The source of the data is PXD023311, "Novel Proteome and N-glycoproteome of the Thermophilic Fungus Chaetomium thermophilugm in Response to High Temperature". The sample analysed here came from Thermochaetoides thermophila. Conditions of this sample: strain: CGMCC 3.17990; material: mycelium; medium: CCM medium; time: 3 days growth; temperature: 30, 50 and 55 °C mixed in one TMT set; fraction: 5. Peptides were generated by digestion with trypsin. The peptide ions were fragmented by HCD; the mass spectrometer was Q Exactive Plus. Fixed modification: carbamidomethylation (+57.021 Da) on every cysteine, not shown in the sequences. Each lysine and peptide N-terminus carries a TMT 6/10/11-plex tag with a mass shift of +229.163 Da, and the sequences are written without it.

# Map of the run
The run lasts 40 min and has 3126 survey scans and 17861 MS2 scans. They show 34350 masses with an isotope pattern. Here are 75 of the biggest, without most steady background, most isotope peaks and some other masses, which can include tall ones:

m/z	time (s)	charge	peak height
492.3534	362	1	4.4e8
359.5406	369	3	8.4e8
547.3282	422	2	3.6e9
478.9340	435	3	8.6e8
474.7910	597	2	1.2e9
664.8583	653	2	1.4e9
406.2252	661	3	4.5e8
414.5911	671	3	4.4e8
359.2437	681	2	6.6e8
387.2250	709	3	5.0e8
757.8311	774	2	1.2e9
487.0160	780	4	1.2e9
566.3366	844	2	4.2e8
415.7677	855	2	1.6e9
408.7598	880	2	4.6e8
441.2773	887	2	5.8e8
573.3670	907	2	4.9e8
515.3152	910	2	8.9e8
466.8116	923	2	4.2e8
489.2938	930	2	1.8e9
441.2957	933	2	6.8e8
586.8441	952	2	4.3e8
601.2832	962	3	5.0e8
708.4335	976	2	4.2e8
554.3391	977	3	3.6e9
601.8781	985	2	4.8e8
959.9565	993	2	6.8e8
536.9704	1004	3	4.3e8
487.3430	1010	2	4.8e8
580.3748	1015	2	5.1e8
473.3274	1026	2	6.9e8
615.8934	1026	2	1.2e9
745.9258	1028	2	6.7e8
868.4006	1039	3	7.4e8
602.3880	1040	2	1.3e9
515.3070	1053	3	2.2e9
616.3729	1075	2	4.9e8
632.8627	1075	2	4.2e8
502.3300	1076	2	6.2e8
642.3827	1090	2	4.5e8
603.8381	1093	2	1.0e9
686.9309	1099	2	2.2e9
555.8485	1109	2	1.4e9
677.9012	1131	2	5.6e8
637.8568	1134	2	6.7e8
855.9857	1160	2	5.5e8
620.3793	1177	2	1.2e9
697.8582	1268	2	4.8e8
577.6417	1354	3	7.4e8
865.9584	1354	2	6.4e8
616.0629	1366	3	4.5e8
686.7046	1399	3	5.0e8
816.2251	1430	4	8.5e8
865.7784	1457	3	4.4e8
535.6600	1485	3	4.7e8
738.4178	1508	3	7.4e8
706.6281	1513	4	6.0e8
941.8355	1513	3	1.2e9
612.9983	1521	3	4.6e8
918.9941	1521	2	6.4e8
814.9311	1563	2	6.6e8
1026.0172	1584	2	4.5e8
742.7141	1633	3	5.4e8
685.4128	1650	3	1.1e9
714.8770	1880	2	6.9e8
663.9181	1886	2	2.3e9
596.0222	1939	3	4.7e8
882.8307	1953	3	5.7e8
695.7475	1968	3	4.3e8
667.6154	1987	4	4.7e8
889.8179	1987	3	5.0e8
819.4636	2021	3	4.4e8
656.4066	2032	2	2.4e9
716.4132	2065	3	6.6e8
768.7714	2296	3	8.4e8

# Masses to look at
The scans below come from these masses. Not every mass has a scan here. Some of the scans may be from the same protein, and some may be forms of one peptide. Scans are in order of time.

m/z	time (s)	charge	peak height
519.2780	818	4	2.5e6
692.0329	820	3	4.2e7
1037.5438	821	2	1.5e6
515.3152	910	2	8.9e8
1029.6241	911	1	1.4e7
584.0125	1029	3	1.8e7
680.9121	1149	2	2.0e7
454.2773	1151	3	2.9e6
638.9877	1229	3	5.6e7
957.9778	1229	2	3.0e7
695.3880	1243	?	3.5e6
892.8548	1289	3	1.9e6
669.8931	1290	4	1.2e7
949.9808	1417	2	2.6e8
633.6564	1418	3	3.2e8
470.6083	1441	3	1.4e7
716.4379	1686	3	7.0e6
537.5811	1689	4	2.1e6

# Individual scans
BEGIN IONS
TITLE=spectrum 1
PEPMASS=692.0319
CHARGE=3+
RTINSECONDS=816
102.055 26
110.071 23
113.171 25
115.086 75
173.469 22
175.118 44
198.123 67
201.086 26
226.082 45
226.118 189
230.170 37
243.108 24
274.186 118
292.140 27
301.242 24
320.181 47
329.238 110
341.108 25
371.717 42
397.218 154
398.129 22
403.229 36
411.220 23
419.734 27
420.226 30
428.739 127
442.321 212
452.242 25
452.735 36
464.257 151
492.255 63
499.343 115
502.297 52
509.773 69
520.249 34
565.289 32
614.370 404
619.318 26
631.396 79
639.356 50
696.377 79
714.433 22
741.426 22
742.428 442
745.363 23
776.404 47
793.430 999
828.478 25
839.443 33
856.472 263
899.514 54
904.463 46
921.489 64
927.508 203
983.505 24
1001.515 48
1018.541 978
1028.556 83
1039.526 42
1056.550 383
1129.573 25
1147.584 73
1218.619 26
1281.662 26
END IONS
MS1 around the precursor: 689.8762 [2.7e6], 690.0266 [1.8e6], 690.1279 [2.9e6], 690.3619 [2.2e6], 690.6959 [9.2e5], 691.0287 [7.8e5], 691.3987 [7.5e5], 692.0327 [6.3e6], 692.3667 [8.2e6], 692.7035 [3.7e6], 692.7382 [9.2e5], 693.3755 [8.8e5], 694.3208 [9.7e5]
Assigned peaks: 175.12 = y(1) +R, 274.19 = y(2) +V, 403.23 = y(3) +E, 502.30 = y(4) +V, 639.36 = y(5) +H, 320.18 = y(5)++, 696.38 = y(6) +G, 793.43 = y(7) +P, 397.22 = y(7)++, 921.49 = y(8) +Q, 1018.54 = y(9) +P, 509.77 = y(9)++, 1147.58 = y(10) +E, 1218.62 = y(11) +A, 329.24 = b(1) +V, 442.32 = b(2) +I, 499.34 = b(3) +G, 614.37 = b(4) +D, 742.43 = b(5) +Q, 856.47 = b(6) +N, 927.51 = b(7) +A, 1056.55 = b(8) +E, 1281.66 = b(10) +PQ, 776.40 = y(7)-NH3, 904.46 = y(8)-NH3, 452.24 = y(8)-H2O++, 452.74 = y(8)-NH3++, 1001.52 = y(9)-NH3, 1129.57 = y(10)-H2O, 565.29 = y(10)-H2O++, 839.44 = b(6)-NH3, 1039.53 = b(8)-NH3, 301.24 = a(1), 714.43 = a(5), 828.48 = a(6), 899.51 = a(7), 1028.56 = a(8), 198.12 = internal-PQ-CO, 201.09 = internal-AE, 226.12 = internal-PQ, 243.11 = internal-QN, 292.14 = internal-PGH, 520.25 = internal-PGHVE, 619.32 = internal-PGHVEV, 102.06 = imm. E, 110.07 = imm. H, 230.17 = intact tag
Ranked matches: {"VIGDQNAEPQPGHVEVR": 0.99}

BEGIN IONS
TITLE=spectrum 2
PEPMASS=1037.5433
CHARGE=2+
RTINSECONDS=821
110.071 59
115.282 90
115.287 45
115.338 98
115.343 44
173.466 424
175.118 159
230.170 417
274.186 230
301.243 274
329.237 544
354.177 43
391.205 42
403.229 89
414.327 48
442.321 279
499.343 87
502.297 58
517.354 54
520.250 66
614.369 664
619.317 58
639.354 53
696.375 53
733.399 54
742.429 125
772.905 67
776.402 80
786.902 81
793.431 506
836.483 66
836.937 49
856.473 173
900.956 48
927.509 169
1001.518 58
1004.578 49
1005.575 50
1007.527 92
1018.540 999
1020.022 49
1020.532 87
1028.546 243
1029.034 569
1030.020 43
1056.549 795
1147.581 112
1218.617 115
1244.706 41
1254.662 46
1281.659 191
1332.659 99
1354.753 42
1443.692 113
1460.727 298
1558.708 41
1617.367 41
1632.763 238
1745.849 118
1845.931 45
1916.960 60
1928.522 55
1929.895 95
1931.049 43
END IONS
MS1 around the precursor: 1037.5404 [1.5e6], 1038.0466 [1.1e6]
The same neutral mass as scan 1, at another charge and at about the same time. Recurring here: scan 1's y(3), y(4), y(5), y(6), y(7), y(9), y(10) and y(11).
Assigned peaks: 175.12 = y(1) +R, 274.19 = y(2) +V, 403.23 = y(3) +E, 502.30 = y(4) +V, 639.35 = y(5) +H, 696.38 = y(6) +G, 793.43 = y(7) +P, 1018.54 = y(9) +PQ, 1147.58 = y(10) +E, 1218.62 = y(11) +A, 1332.66 = y(12) +N, 1460.73 = y(13) +Q, 1632.76 = y(15) +GD, 1745.85 = y(16) +I, 329.24 = b(1) +V, 442.32 = b(2) +I, 499.34 = b(3) +G, 614.37 = b(4) +D, 742.43 = b(5) +Q, 856.47 = b(6) +N, 927.51 = b(7) +A, 1056.55 = b(8) +E, 1281.66 = b(10) +PQ, 786.90 = b(13)++ +PGH, 900.96 = b(15)++ +VE, 776.40 = y(7)-NH3, 1001.52 = y(9)-NH3, 1443.69 = y(13)-NH3, 1558.71 = y(14)-NH3, 301.24 = a(1), 414.33 = a(2), 1028.55 = precursor-H2O++, 1029.03 = precursor-NH3++, 391.21 = internal-PGHV, 520.25 = internal-PGHVE, 619.32 = internal-PGHVEV, 110.07 = imm. H, 230.17 = intact tag
Ranked matches: {"VIGDQNAEPQPGHVEVR": 0.99}

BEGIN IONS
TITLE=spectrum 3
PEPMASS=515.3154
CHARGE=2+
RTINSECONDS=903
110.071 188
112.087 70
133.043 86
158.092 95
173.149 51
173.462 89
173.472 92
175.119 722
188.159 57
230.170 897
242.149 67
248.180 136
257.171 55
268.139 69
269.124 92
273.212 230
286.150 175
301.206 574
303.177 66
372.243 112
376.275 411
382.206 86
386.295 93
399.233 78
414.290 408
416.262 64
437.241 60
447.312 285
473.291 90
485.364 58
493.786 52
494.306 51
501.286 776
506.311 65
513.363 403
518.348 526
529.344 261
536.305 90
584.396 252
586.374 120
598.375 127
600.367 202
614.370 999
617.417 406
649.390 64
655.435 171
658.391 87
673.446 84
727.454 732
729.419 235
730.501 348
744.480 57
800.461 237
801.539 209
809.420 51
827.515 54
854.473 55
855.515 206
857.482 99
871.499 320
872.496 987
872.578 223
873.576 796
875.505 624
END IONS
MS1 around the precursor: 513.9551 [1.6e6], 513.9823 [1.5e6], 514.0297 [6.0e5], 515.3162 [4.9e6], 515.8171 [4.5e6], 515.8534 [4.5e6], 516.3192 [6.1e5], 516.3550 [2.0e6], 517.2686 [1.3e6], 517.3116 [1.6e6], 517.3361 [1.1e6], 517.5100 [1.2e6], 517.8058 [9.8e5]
Assigned peaks: 175.12 = y(1) +R, 303.18 = y(2) +Q, 416.26 = y(3) +L, 529.34 = y(4) +I, 658.39 = y(5) +E, 729.42 = y(6) +A, 301.21 = b(1) +A, 372.24 = b(2) +A, 501.29 = b(3) +E, 614.37 = b(4) +I, 727.45 = b(5) +L, 855.52 = b(6) +Q, 158.09 = y(1)-NH3, 286.15 = y(2)-NH3, 399.23 = y(3)-NH3, 273.21 = a(1), 473.29 = a(3), 586.37 = a(4), 827.52 = a(6), 506.31 = precursor-H2O++, 112.09 = imm. R-NH3, 230.17 = intact tag
Ranked matches: {"AAEILQR": 0.99}

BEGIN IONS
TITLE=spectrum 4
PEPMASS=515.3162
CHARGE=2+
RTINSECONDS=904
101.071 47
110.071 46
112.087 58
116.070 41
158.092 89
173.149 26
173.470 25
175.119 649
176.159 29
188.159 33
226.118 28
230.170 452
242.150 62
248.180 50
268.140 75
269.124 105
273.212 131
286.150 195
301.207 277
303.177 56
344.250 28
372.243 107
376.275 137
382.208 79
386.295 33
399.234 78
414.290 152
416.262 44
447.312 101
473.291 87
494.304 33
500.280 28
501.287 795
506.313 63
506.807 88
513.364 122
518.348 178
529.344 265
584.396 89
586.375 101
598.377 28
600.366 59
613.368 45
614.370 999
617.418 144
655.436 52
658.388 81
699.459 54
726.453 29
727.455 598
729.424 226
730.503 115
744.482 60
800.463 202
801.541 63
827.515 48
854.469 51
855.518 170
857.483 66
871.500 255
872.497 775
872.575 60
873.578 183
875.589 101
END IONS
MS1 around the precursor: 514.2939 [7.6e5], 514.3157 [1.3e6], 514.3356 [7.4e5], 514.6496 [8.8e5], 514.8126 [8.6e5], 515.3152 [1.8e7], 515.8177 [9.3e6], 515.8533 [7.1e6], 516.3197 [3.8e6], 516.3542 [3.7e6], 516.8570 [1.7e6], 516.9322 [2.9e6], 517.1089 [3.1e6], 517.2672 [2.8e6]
The same precursor as scan 3 and at about the same time. Shared peaks include that scan's b(5), b(6), y(1), y(2), y(3), y(4), y(5) and y(6).
Assigned peaks: 175.12 = y(1) +R, 303.18 = y(2) +Q, 416.26 = y(3) +L, 529.34 = y(4) +I, 658.39 = y(5) +E, 729.42 = y(6) +A, 301.21 = b(1) +A, 372.24 = b(2) +A, 501.29 = b(3) +E, 614.37 = b(4) +I, 727.46 = b(5) +L, 855.52 = b(6) +Q, 158.09 = y(1)-NH3, 286.15 = y(2)-NH3, 399.23 = y(3)-NH3, 273.21 = a(1), 344.25 = a(2), 473.29 = a(3), 586.38 = a(4), 699.46 = a(5), 827.52 = a(6), 506.31 = precursor-H2O++, 506.81 = precursor-NH3++, 242.15 = internal-LQ, 101.07 = imm. Q, 112.09 = imm. R-NH3, 230.17 = intact tag
Ranked matches: {"AAEILQR": 0.99}

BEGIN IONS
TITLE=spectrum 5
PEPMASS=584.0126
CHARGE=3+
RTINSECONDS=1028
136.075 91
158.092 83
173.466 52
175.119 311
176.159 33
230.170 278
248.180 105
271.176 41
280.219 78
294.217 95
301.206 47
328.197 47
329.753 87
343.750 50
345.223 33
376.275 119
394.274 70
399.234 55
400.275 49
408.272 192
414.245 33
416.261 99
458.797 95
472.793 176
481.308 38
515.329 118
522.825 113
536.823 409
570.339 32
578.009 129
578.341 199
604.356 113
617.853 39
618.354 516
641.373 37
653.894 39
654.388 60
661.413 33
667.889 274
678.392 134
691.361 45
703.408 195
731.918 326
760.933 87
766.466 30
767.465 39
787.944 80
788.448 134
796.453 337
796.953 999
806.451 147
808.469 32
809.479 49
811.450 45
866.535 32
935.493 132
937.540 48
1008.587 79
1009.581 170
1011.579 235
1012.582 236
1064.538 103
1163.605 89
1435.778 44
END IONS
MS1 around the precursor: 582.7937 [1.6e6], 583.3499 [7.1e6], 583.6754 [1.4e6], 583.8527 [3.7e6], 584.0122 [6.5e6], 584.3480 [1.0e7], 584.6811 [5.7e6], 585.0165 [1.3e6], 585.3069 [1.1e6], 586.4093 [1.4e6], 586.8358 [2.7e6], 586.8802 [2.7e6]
Assigned peaks: 175.12 = y(1) +R, 345.22 = y(3) +GL, 416.26 = y(4) +A, 515.33 = y(5) +V, 678.39 = y(6) +Y, 806.45 = y(7) +Q, 935.49 = y(8) +E, 1064.54 = y(9) +E, 1163.61 = y(10) +V, 294.22 = b(1)++ +K, 343.75 = b(2)++ +V, 408.27 = b(3)++ +E, 472.79 = b(4)++ +E, 536.82 = b(5)++ +Q, 618.35 = b(6)++ +Y, 667.89 = b(7)++ +V, 703.41 = b(8)++ +A, 731.92 = b(9)++ +G, 158.09 = y(1)-NH3, 271.18 = y(2)-NH3, 328.20 = y(3)-NH3, 399.23 = y(4)-NH3, 578.01 = precursor-H2O+++, 578.34 = precursor-NH3+++, 136.08 = imm. Y, 230.17 = intact tag
Ranked matches: {"KVEEQYVAGLR": 0.99}

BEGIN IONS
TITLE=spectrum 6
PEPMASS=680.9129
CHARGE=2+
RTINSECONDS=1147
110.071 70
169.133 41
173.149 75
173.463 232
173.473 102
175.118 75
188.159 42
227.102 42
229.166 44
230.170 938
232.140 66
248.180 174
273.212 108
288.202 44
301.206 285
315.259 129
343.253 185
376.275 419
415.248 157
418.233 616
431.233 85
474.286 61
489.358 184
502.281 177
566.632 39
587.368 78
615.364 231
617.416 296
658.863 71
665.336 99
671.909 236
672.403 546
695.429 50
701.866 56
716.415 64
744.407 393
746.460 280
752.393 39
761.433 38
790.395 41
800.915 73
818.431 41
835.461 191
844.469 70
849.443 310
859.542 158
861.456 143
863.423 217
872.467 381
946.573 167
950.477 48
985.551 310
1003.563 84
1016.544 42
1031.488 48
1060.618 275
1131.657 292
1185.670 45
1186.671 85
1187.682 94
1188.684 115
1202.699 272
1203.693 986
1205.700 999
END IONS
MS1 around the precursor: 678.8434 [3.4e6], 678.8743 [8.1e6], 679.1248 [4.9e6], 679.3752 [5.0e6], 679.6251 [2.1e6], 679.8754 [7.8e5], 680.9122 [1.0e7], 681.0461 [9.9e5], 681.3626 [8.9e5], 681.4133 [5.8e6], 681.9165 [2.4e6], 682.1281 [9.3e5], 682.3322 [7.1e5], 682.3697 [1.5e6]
Assigned peaks: 376.28 = y(1) +K, 489.36 = y(2) +L, 617.42 = y(3) +Q, 746.46 = y(4) +E, 859.54 = y(5) +L, 946.57 = y(6) +S, 1060.62 = y(7) +N, 301.21 = b(1) +A, 415.25 = b(2) +N, 502.28 = b(3) +S, 615.36 = b(4) +L, 744.41 = b(5) +E, 872.47 = b(6) +Q, 985.55 = b(7) +L, 273.21 = a(1), 474.29 = a(3), 587.37 = a(4), 716.42 = a(5), 844.47 = a(6), 671.91 = precursor-H2O++, 672.40 = precursor-NH3++, 230.17 = intact tag
Ranked matches: {"ANSLEQLK": 0.99}

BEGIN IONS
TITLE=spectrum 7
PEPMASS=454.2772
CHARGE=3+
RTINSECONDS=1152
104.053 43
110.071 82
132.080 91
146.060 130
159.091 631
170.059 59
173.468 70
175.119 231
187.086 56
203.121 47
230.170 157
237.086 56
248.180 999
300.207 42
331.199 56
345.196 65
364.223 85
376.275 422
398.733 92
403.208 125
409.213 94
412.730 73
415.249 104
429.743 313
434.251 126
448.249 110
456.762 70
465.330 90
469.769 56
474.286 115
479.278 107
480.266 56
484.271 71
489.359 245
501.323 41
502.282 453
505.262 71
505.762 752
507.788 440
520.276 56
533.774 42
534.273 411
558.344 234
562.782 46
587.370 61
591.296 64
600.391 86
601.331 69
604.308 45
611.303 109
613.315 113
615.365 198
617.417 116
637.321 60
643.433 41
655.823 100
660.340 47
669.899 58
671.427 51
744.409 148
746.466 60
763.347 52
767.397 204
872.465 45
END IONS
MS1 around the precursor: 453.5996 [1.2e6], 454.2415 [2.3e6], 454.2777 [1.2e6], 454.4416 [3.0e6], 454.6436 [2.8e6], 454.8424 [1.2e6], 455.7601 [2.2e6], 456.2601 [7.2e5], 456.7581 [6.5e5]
The same neutral mass as scan 6, at another charge and at about the same time. Shared peaks include that scan's b(3), b(4), b(5), b(6), y(1), y(2), y(3) and y(4).
Assigned peaks: 376.28 = y(1) +K, 489.36 = y(2) +L, 617.42 = y(3) +Q, 746.47 = y(4) +E, 415.25 = b(2) +AN, 502.28 = b(3) +S, 615.37 = b(4) +L, 744.41 = b(5) +E, 872.47 = b(6) +Q, 600.39 = y(3)-NH3, 484.27 = b(3)-H2O, 474.29 = a(3), 587.37 = a(4), 230.17 = intact tag
Ranked matches: {"ANSLEQLK": 0.99}

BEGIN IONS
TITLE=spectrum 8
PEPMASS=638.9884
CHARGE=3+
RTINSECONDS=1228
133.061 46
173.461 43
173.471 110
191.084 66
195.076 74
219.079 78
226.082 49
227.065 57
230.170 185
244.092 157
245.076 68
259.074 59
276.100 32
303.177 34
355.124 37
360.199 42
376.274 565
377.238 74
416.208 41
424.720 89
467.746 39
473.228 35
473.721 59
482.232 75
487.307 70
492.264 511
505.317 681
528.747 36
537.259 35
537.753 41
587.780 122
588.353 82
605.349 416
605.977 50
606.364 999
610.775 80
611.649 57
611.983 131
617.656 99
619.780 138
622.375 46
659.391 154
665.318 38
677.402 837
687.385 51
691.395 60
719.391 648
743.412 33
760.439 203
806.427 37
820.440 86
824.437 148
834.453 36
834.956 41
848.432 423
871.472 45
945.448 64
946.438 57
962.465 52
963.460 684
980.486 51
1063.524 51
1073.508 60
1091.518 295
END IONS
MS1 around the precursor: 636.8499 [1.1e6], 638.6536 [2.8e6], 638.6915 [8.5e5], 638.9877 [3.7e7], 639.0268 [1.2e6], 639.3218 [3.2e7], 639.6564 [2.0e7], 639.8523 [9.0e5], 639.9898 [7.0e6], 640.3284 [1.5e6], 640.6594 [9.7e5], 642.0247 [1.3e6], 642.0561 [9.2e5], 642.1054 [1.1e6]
Assigned peaks: 376.27 = y(1) +K, 505.32 = y(2) +E, 606.36 = y(3) +T, 677.40 = y(4) +A, 824.44 = y(5) +M(+15.99), 377.24 = b(1) +F, 492.26 = b(2) +D, 605.35 = b(3) +L, 719.39 = b(4) +N, 848.43 = b(5) +E, 963.46 = b(6) +D, 1091.52 = b(7) +Q, 487.31 = y(2)-H2O, 588.35 = y(3)-H2O, 659.39 = y(4)-H2O, 760.44 = y(5)-CH4SO, 806.43 = y(5)-H2O, 467.75 = y(6)-H2O++, 945.45 = b(6)-H2O, 946.44 = b(6)-NH3, 1073.51 = b(7)-H2O, 691.40 = a(4), 820.44 = a(5), 1063.52 = a(7), 617.66 = precursor-CH4SO+++, 191.08 = internal-M(+15.99)A-CO, 219.08 = internal-M(+15.99)A, 226.08 = internal-NE-H2O, 227.07 = internal-ED-H2O, 244.09 = internal-NE, 245.08 = internal-ED, 276.10 = internal-QM(+15.99), 230.17 = intact tag
Ranked matches: {"FDLNEDQM(+15.99)ATEK": 0.99}

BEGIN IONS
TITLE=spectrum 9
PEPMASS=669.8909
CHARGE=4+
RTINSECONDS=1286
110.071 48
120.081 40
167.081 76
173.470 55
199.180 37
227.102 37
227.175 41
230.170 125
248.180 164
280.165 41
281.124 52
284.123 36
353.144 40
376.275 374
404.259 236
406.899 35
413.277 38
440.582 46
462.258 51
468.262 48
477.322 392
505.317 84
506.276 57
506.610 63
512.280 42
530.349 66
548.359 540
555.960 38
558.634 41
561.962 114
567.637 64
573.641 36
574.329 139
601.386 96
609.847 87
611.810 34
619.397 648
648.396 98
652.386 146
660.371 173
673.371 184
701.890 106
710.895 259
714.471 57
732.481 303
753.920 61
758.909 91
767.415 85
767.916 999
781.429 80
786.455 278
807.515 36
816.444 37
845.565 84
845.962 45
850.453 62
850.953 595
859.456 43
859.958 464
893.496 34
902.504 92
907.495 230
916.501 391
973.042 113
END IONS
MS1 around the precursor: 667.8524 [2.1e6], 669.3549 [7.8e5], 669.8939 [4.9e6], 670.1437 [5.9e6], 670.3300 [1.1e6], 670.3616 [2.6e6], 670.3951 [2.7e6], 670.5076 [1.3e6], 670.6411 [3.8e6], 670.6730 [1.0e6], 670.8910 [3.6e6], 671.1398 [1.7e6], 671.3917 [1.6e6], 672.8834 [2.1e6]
Assigned peaks: -
Ranked matches: no reliable match

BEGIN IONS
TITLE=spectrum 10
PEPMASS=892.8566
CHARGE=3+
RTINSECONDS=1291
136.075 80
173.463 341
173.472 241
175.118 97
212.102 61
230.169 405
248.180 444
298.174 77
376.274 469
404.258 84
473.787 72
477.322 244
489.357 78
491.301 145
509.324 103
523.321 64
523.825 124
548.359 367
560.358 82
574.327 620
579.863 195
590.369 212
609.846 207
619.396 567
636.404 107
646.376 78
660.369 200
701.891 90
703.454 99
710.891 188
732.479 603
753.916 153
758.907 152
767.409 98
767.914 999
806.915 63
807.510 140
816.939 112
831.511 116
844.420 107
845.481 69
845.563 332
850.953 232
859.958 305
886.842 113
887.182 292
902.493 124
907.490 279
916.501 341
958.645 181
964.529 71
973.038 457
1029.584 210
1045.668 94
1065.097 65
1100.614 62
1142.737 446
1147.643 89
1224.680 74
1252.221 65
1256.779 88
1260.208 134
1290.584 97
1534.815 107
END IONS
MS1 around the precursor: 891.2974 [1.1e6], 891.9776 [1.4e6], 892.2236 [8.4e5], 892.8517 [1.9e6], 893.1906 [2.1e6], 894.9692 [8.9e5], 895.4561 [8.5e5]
Assigned peaks: -
Ranked matches: none found

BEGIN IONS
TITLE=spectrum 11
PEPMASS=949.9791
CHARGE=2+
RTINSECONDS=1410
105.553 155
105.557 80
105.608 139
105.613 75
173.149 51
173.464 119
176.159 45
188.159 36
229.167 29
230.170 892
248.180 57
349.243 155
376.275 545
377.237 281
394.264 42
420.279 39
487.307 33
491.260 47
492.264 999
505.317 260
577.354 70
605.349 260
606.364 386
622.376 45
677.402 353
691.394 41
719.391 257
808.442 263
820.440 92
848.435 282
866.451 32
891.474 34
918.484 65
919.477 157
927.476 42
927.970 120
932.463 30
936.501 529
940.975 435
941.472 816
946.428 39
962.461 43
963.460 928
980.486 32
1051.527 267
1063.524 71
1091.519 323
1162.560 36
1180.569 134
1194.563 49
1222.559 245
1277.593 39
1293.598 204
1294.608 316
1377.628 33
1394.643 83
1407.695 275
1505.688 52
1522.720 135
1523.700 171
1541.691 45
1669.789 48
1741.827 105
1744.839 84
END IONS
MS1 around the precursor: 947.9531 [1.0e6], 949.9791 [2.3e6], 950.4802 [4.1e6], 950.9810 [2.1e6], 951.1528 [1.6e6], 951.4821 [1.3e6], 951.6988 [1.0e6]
Against scan 8, the neutral mass is about 16.00 Da lighter. Shared peaks include scan 8's b(4), b(5), b(6), b(7), y(1), y(2), y(3) and y(4). Moved by the same mass: scan 8's y(5) to 808.44.
Assigned peaks: 376.28 = y(1) +K, 505.32 = y(2) +E, 606.36 = y(3) +T, 677.40 = y(4) +A, 808.44 = y(5) +M, 936.50 = y(6) +Q, 1051.53 = y(7) +D, 1180.57 = y(8) +E, 1294.61 = y(9) +N, 1407.70 = y(10) +L, 1522.72 = y(11) +D, 377.24 = b(1) +F, 492.26 = b(2) +D, 605.35 = b(3) +L, 719.39 = b(4) +N, 848.44 = b(5) +E, 963.46 = b(6) +D, 1091.52 = b(7) +Q, 1222.56 = b(8) +M, 1293.60 = b(9) +A, 1394.64 = b(10) +T, 487.31 = y(2)-H2O, 918.48 = y(6)-H2O, 919.48 = y(6)-NH3, 1162.56 = y(8)-H2O, 1277.59 = y(9)-NH3, 946.43 = b(6)-NH3, 1377.63 = b(10)-NH3, 1505.69 = b(11)-H2O, 349.24 = a(1), 577.35 = a(3), 691.39 = a(4), 820.44 = a(5), 1063.52 = a(7), 1194.56 = a(8), 940.98 = precursor-H2O++, 941.47 = precursor-NH3++, 230.17 = intact tag
Ranked matches: {"FDLNEDQMATEK": 0.99}

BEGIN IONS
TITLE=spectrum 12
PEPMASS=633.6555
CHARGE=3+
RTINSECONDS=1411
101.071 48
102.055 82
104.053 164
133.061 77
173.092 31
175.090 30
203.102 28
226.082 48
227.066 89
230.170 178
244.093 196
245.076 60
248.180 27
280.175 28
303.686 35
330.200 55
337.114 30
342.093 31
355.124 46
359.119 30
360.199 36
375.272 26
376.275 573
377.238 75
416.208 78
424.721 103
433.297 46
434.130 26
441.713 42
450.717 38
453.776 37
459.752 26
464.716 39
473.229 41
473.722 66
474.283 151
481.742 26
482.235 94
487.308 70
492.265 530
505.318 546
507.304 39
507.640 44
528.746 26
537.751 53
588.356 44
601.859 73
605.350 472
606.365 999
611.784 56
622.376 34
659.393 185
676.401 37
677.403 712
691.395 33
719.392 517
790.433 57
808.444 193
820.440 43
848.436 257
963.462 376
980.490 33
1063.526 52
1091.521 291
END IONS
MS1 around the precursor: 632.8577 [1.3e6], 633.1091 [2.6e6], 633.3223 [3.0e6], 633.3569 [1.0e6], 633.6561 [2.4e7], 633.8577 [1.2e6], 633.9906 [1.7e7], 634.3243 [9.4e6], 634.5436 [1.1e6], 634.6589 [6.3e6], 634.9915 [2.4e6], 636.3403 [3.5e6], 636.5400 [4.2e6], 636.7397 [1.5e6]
Same neutral mass as scan 11, at another charge and at about the same time. The peaks in common include scan 11's b(5), b(6), b(7), y(1), y(2), y(3), y(4) and y(5).
Assigned peaks: 376.28 = y(1) +K, 505.32 = y(2) +E, 606.37 = y(3) +T, 303.69 = y(3)++, 677.40 = y(4) +A, 808.44 = y(5) +M, 377.24 = b(1) +F, 492.27 = b(2) +D, 605.35 = b(3) +L, 719.39 = b(4) +N, 848.44 = b(5) +E, 963.46 = b(6) +D, 1091.52 = b(7) +Q, 487.31 = y(2)-H2O, 588.36 = y(3)-H2O, 659.39 = y(4)-H2O, 330.20 = y(4)-H2O++, 790.43 = y(5)-H2O, 459.75 = y(6)-H2O++, 691.40 = a(4), 820.44 = a(5), 1063.53 = a(7), 173.09 = internal-AT, 226.08 = internal-NE-H2O, 227.07 = internal-ED-H2O, 244.09 = internal-NE, 245.08 = internal-ED, 359.12 = internal-NED, 101.07 = imm. Q, 102.06 = imm. E, 104.05 = imm. M, 230.17 = intact tag
Ranked matches: {"FDLNEDQMATEK": 0.99}

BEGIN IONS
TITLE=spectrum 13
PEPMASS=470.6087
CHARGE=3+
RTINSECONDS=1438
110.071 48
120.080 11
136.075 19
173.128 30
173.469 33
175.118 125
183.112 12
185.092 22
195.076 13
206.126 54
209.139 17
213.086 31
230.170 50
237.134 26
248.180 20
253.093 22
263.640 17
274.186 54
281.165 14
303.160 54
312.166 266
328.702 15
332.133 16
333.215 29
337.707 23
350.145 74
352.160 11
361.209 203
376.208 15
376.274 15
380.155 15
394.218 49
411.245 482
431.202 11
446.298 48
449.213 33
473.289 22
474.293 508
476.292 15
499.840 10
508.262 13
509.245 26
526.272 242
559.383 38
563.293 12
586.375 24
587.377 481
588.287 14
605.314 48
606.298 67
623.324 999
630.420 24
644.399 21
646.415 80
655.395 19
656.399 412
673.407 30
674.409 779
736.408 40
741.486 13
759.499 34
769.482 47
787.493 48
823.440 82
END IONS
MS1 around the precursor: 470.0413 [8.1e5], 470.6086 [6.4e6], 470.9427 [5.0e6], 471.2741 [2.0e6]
Assigned peaks: 175.12 = y(1) +R, 274.19 = y(2) +V, 411.25 = y(3) +H, 206.13 = y(3)++, 526.27 = y(4) +D, 263.64 = y(4)++, 623.32 = y(5) +P, 312.17 = y(5)++, 736.41 = y(6) +L, 823.44 = y(7) +S, 361.21 = b(1) +M, 474.29 = b(2) +L, 587.38 = b(3) +L, 674.41 = b(4) +S, 787.49 = b(5) +L, 394.22 = y(3)-NH3, 508.26 = y(4)-H2O, 509.25 = y(4)-NH3, 605.31 = y(5)-H2O, 606.30 = y(5)-NH3, 303.16 = y(5)-H2O++, 656.40 = b(4)-H2O, 769.48 = b(5)-H2O, 333.22 = a(1), 446.30 = a(2), 559.38 = a(3), 646.42 = a(4), 759.50 = a(5), 185.09 = internal-PD-CO, 209.14 = internal-HV-CO, 213.09 = internal-PD, 237.13 = internal-HV, 253.09 = internal-DH, 350.15 = internal-PDH, 352.16 = internal-DHV, 449.21 = internal-PDHV, 110.07 = imm. H, 230.17 = intact tag
Ranked matches: {"MLLSLPDHVR": 0.99}

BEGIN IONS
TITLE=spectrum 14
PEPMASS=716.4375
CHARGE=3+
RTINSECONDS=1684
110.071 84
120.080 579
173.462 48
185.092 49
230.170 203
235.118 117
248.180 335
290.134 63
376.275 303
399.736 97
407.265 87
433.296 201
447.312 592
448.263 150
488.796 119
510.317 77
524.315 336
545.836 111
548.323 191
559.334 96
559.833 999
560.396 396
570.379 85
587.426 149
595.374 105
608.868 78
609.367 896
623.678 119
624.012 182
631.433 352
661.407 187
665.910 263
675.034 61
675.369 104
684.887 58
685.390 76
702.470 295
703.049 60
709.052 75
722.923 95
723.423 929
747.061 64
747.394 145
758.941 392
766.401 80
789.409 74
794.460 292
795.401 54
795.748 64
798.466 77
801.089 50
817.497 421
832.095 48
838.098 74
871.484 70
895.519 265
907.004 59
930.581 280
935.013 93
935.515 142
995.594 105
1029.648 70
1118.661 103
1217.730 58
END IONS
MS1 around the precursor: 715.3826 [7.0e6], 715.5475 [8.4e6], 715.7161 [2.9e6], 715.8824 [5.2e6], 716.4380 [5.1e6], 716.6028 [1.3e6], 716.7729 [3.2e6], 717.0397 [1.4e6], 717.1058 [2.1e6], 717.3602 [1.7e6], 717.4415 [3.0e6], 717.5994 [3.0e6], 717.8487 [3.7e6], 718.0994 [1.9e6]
Assigned peaks: 376.28 = y(1) +K, 447.31 = y(2) +A, 560.40 = y(3) +I, 631.43 = y(4) +A, 702.47 = y(5) +A, 817.50 = y(6) +D, 930.58 = y(7) +L, 1029.65 = y(8) +V, 587.43 = b(1) +K, 407.27 = b(3)++ +PE, 488.80 = b(4)++ +Y, 524.32 = b(5)++ +A, 1118.66 = b(6) +A, 559.83 = b(6)++, 1217.73 = b(7) +V, 609.37 = b(7)++, 665.91 = b(8)++ +L, 723.42 = b(9)++ +D, 758.94 = b(10)++ +A, 794.46 = b(11)++ +A, 230.17 = intact tag
Ranked matches: {"KPEYAAVLDAAIAK": 0.99}

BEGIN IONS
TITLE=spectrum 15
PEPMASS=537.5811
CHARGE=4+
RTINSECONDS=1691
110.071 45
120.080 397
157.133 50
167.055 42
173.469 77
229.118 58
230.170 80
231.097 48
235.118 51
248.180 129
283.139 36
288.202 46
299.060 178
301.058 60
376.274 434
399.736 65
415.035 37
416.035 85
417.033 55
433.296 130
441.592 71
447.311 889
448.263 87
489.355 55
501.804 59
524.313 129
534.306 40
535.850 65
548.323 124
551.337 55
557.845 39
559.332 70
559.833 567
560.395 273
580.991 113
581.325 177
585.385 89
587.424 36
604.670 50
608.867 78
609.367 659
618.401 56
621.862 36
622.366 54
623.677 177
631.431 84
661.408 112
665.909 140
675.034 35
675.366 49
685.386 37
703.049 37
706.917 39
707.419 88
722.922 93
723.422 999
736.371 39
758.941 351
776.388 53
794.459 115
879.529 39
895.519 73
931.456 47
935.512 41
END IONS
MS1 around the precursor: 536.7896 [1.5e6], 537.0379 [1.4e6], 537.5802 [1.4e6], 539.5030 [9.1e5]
Same neutral mass as scan 14, in a different charge state and at about the same time. Shared peaks include scan 14's b(8)++, b(9)++, b(10)++, b(11)++, y(1), y(2), y(3) and y(4).
Assigned peaks: 376.27 = y(1) +K, 447.31 = y(2) +A, 560.40 = y(3) +I, 631.43 = y(4) +A, 587.42 = b(1) +K, 524.31 = b(5)++, 559.83 = b(6)++ +A, 609.37 = b(7)++ +V, 665.91 = b(8)++ +L, 723.42 = b(9)++ +D, 758.94 = b(10)++ +A, 794.46 = b(11)++ +A, 229.12 = internal-LD, 230.17 = intact tag
Ranked matches: {"KPEYAAVLDAAIAK": 0.99}

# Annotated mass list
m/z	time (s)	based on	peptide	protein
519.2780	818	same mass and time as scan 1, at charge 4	VIGDQNAEPQPGHVEVR	Putative suppressor of profilin protein (G0S7K3)
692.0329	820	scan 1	VIGDQNAEPQPGHVEVR	Putative suppressor of profilin protein (G0S7K3)
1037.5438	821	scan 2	VIGDQNAEPQPGHVEVR	Putative suppressor of profilin protein (G0S7K3)
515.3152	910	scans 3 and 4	AAEILQR	Transaldolase (G0S1F6)
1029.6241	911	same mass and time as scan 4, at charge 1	AAEILQR	Transaldolase (G0S1F6)
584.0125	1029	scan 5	KVEEQYVAGLR	Putative suppressor of profilin protein (G0S7K3)
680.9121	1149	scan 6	ANSLEQLK	Transaldolase (G0S1F6)
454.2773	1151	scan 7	ANSLEQLK	Transaldolase (G0S1F6)
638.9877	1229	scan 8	FDLNEDQM(+15.99)ATEK	Transaldolase (G0S1F6)
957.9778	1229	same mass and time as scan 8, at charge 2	FDLNEDQM(+15.99)ATEK	Transaldolase (G0S1F6)
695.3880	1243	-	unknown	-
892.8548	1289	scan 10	unknown	-
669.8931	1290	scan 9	unknown	-
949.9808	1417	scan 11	FDLNEDQMATEK	Transaldolase (G0S1F6)
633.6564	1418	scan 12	FDLNEDQMATEK	Transaldolase (G0S1F6)
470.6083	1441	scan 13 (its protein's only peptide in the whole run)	MLLSLPDHVR	Metallo-beta-lactamase domain-containing protein (G0SBA0) (rests on one peptide)
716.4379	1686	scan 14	KPEYAAVLDAAIAK	Transaldolase (G0S1F6)
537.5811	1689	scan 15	KPEYAAVLDAAIAK	Transaldolase (G0S1F6)

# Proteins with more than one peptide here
- Scans 1, 2 and 5: 2 peptides of Putative suppressor of profilin protein (CTHT_0036620, G0S7K3, Chaetomium thermophilum). These scans cover residues 51-61 and 777-793 of its 867 residues.
- Scans 3, 4, 6, 7, 8, 11, 12, 14 and 15: 4 peptides of Transaldolase (CTHT_0013420, G0S1F6, Chaetomium thermophilum). These scans cover residues 2-9, 46-59, 139-145 and 284-295 of its 321 residues.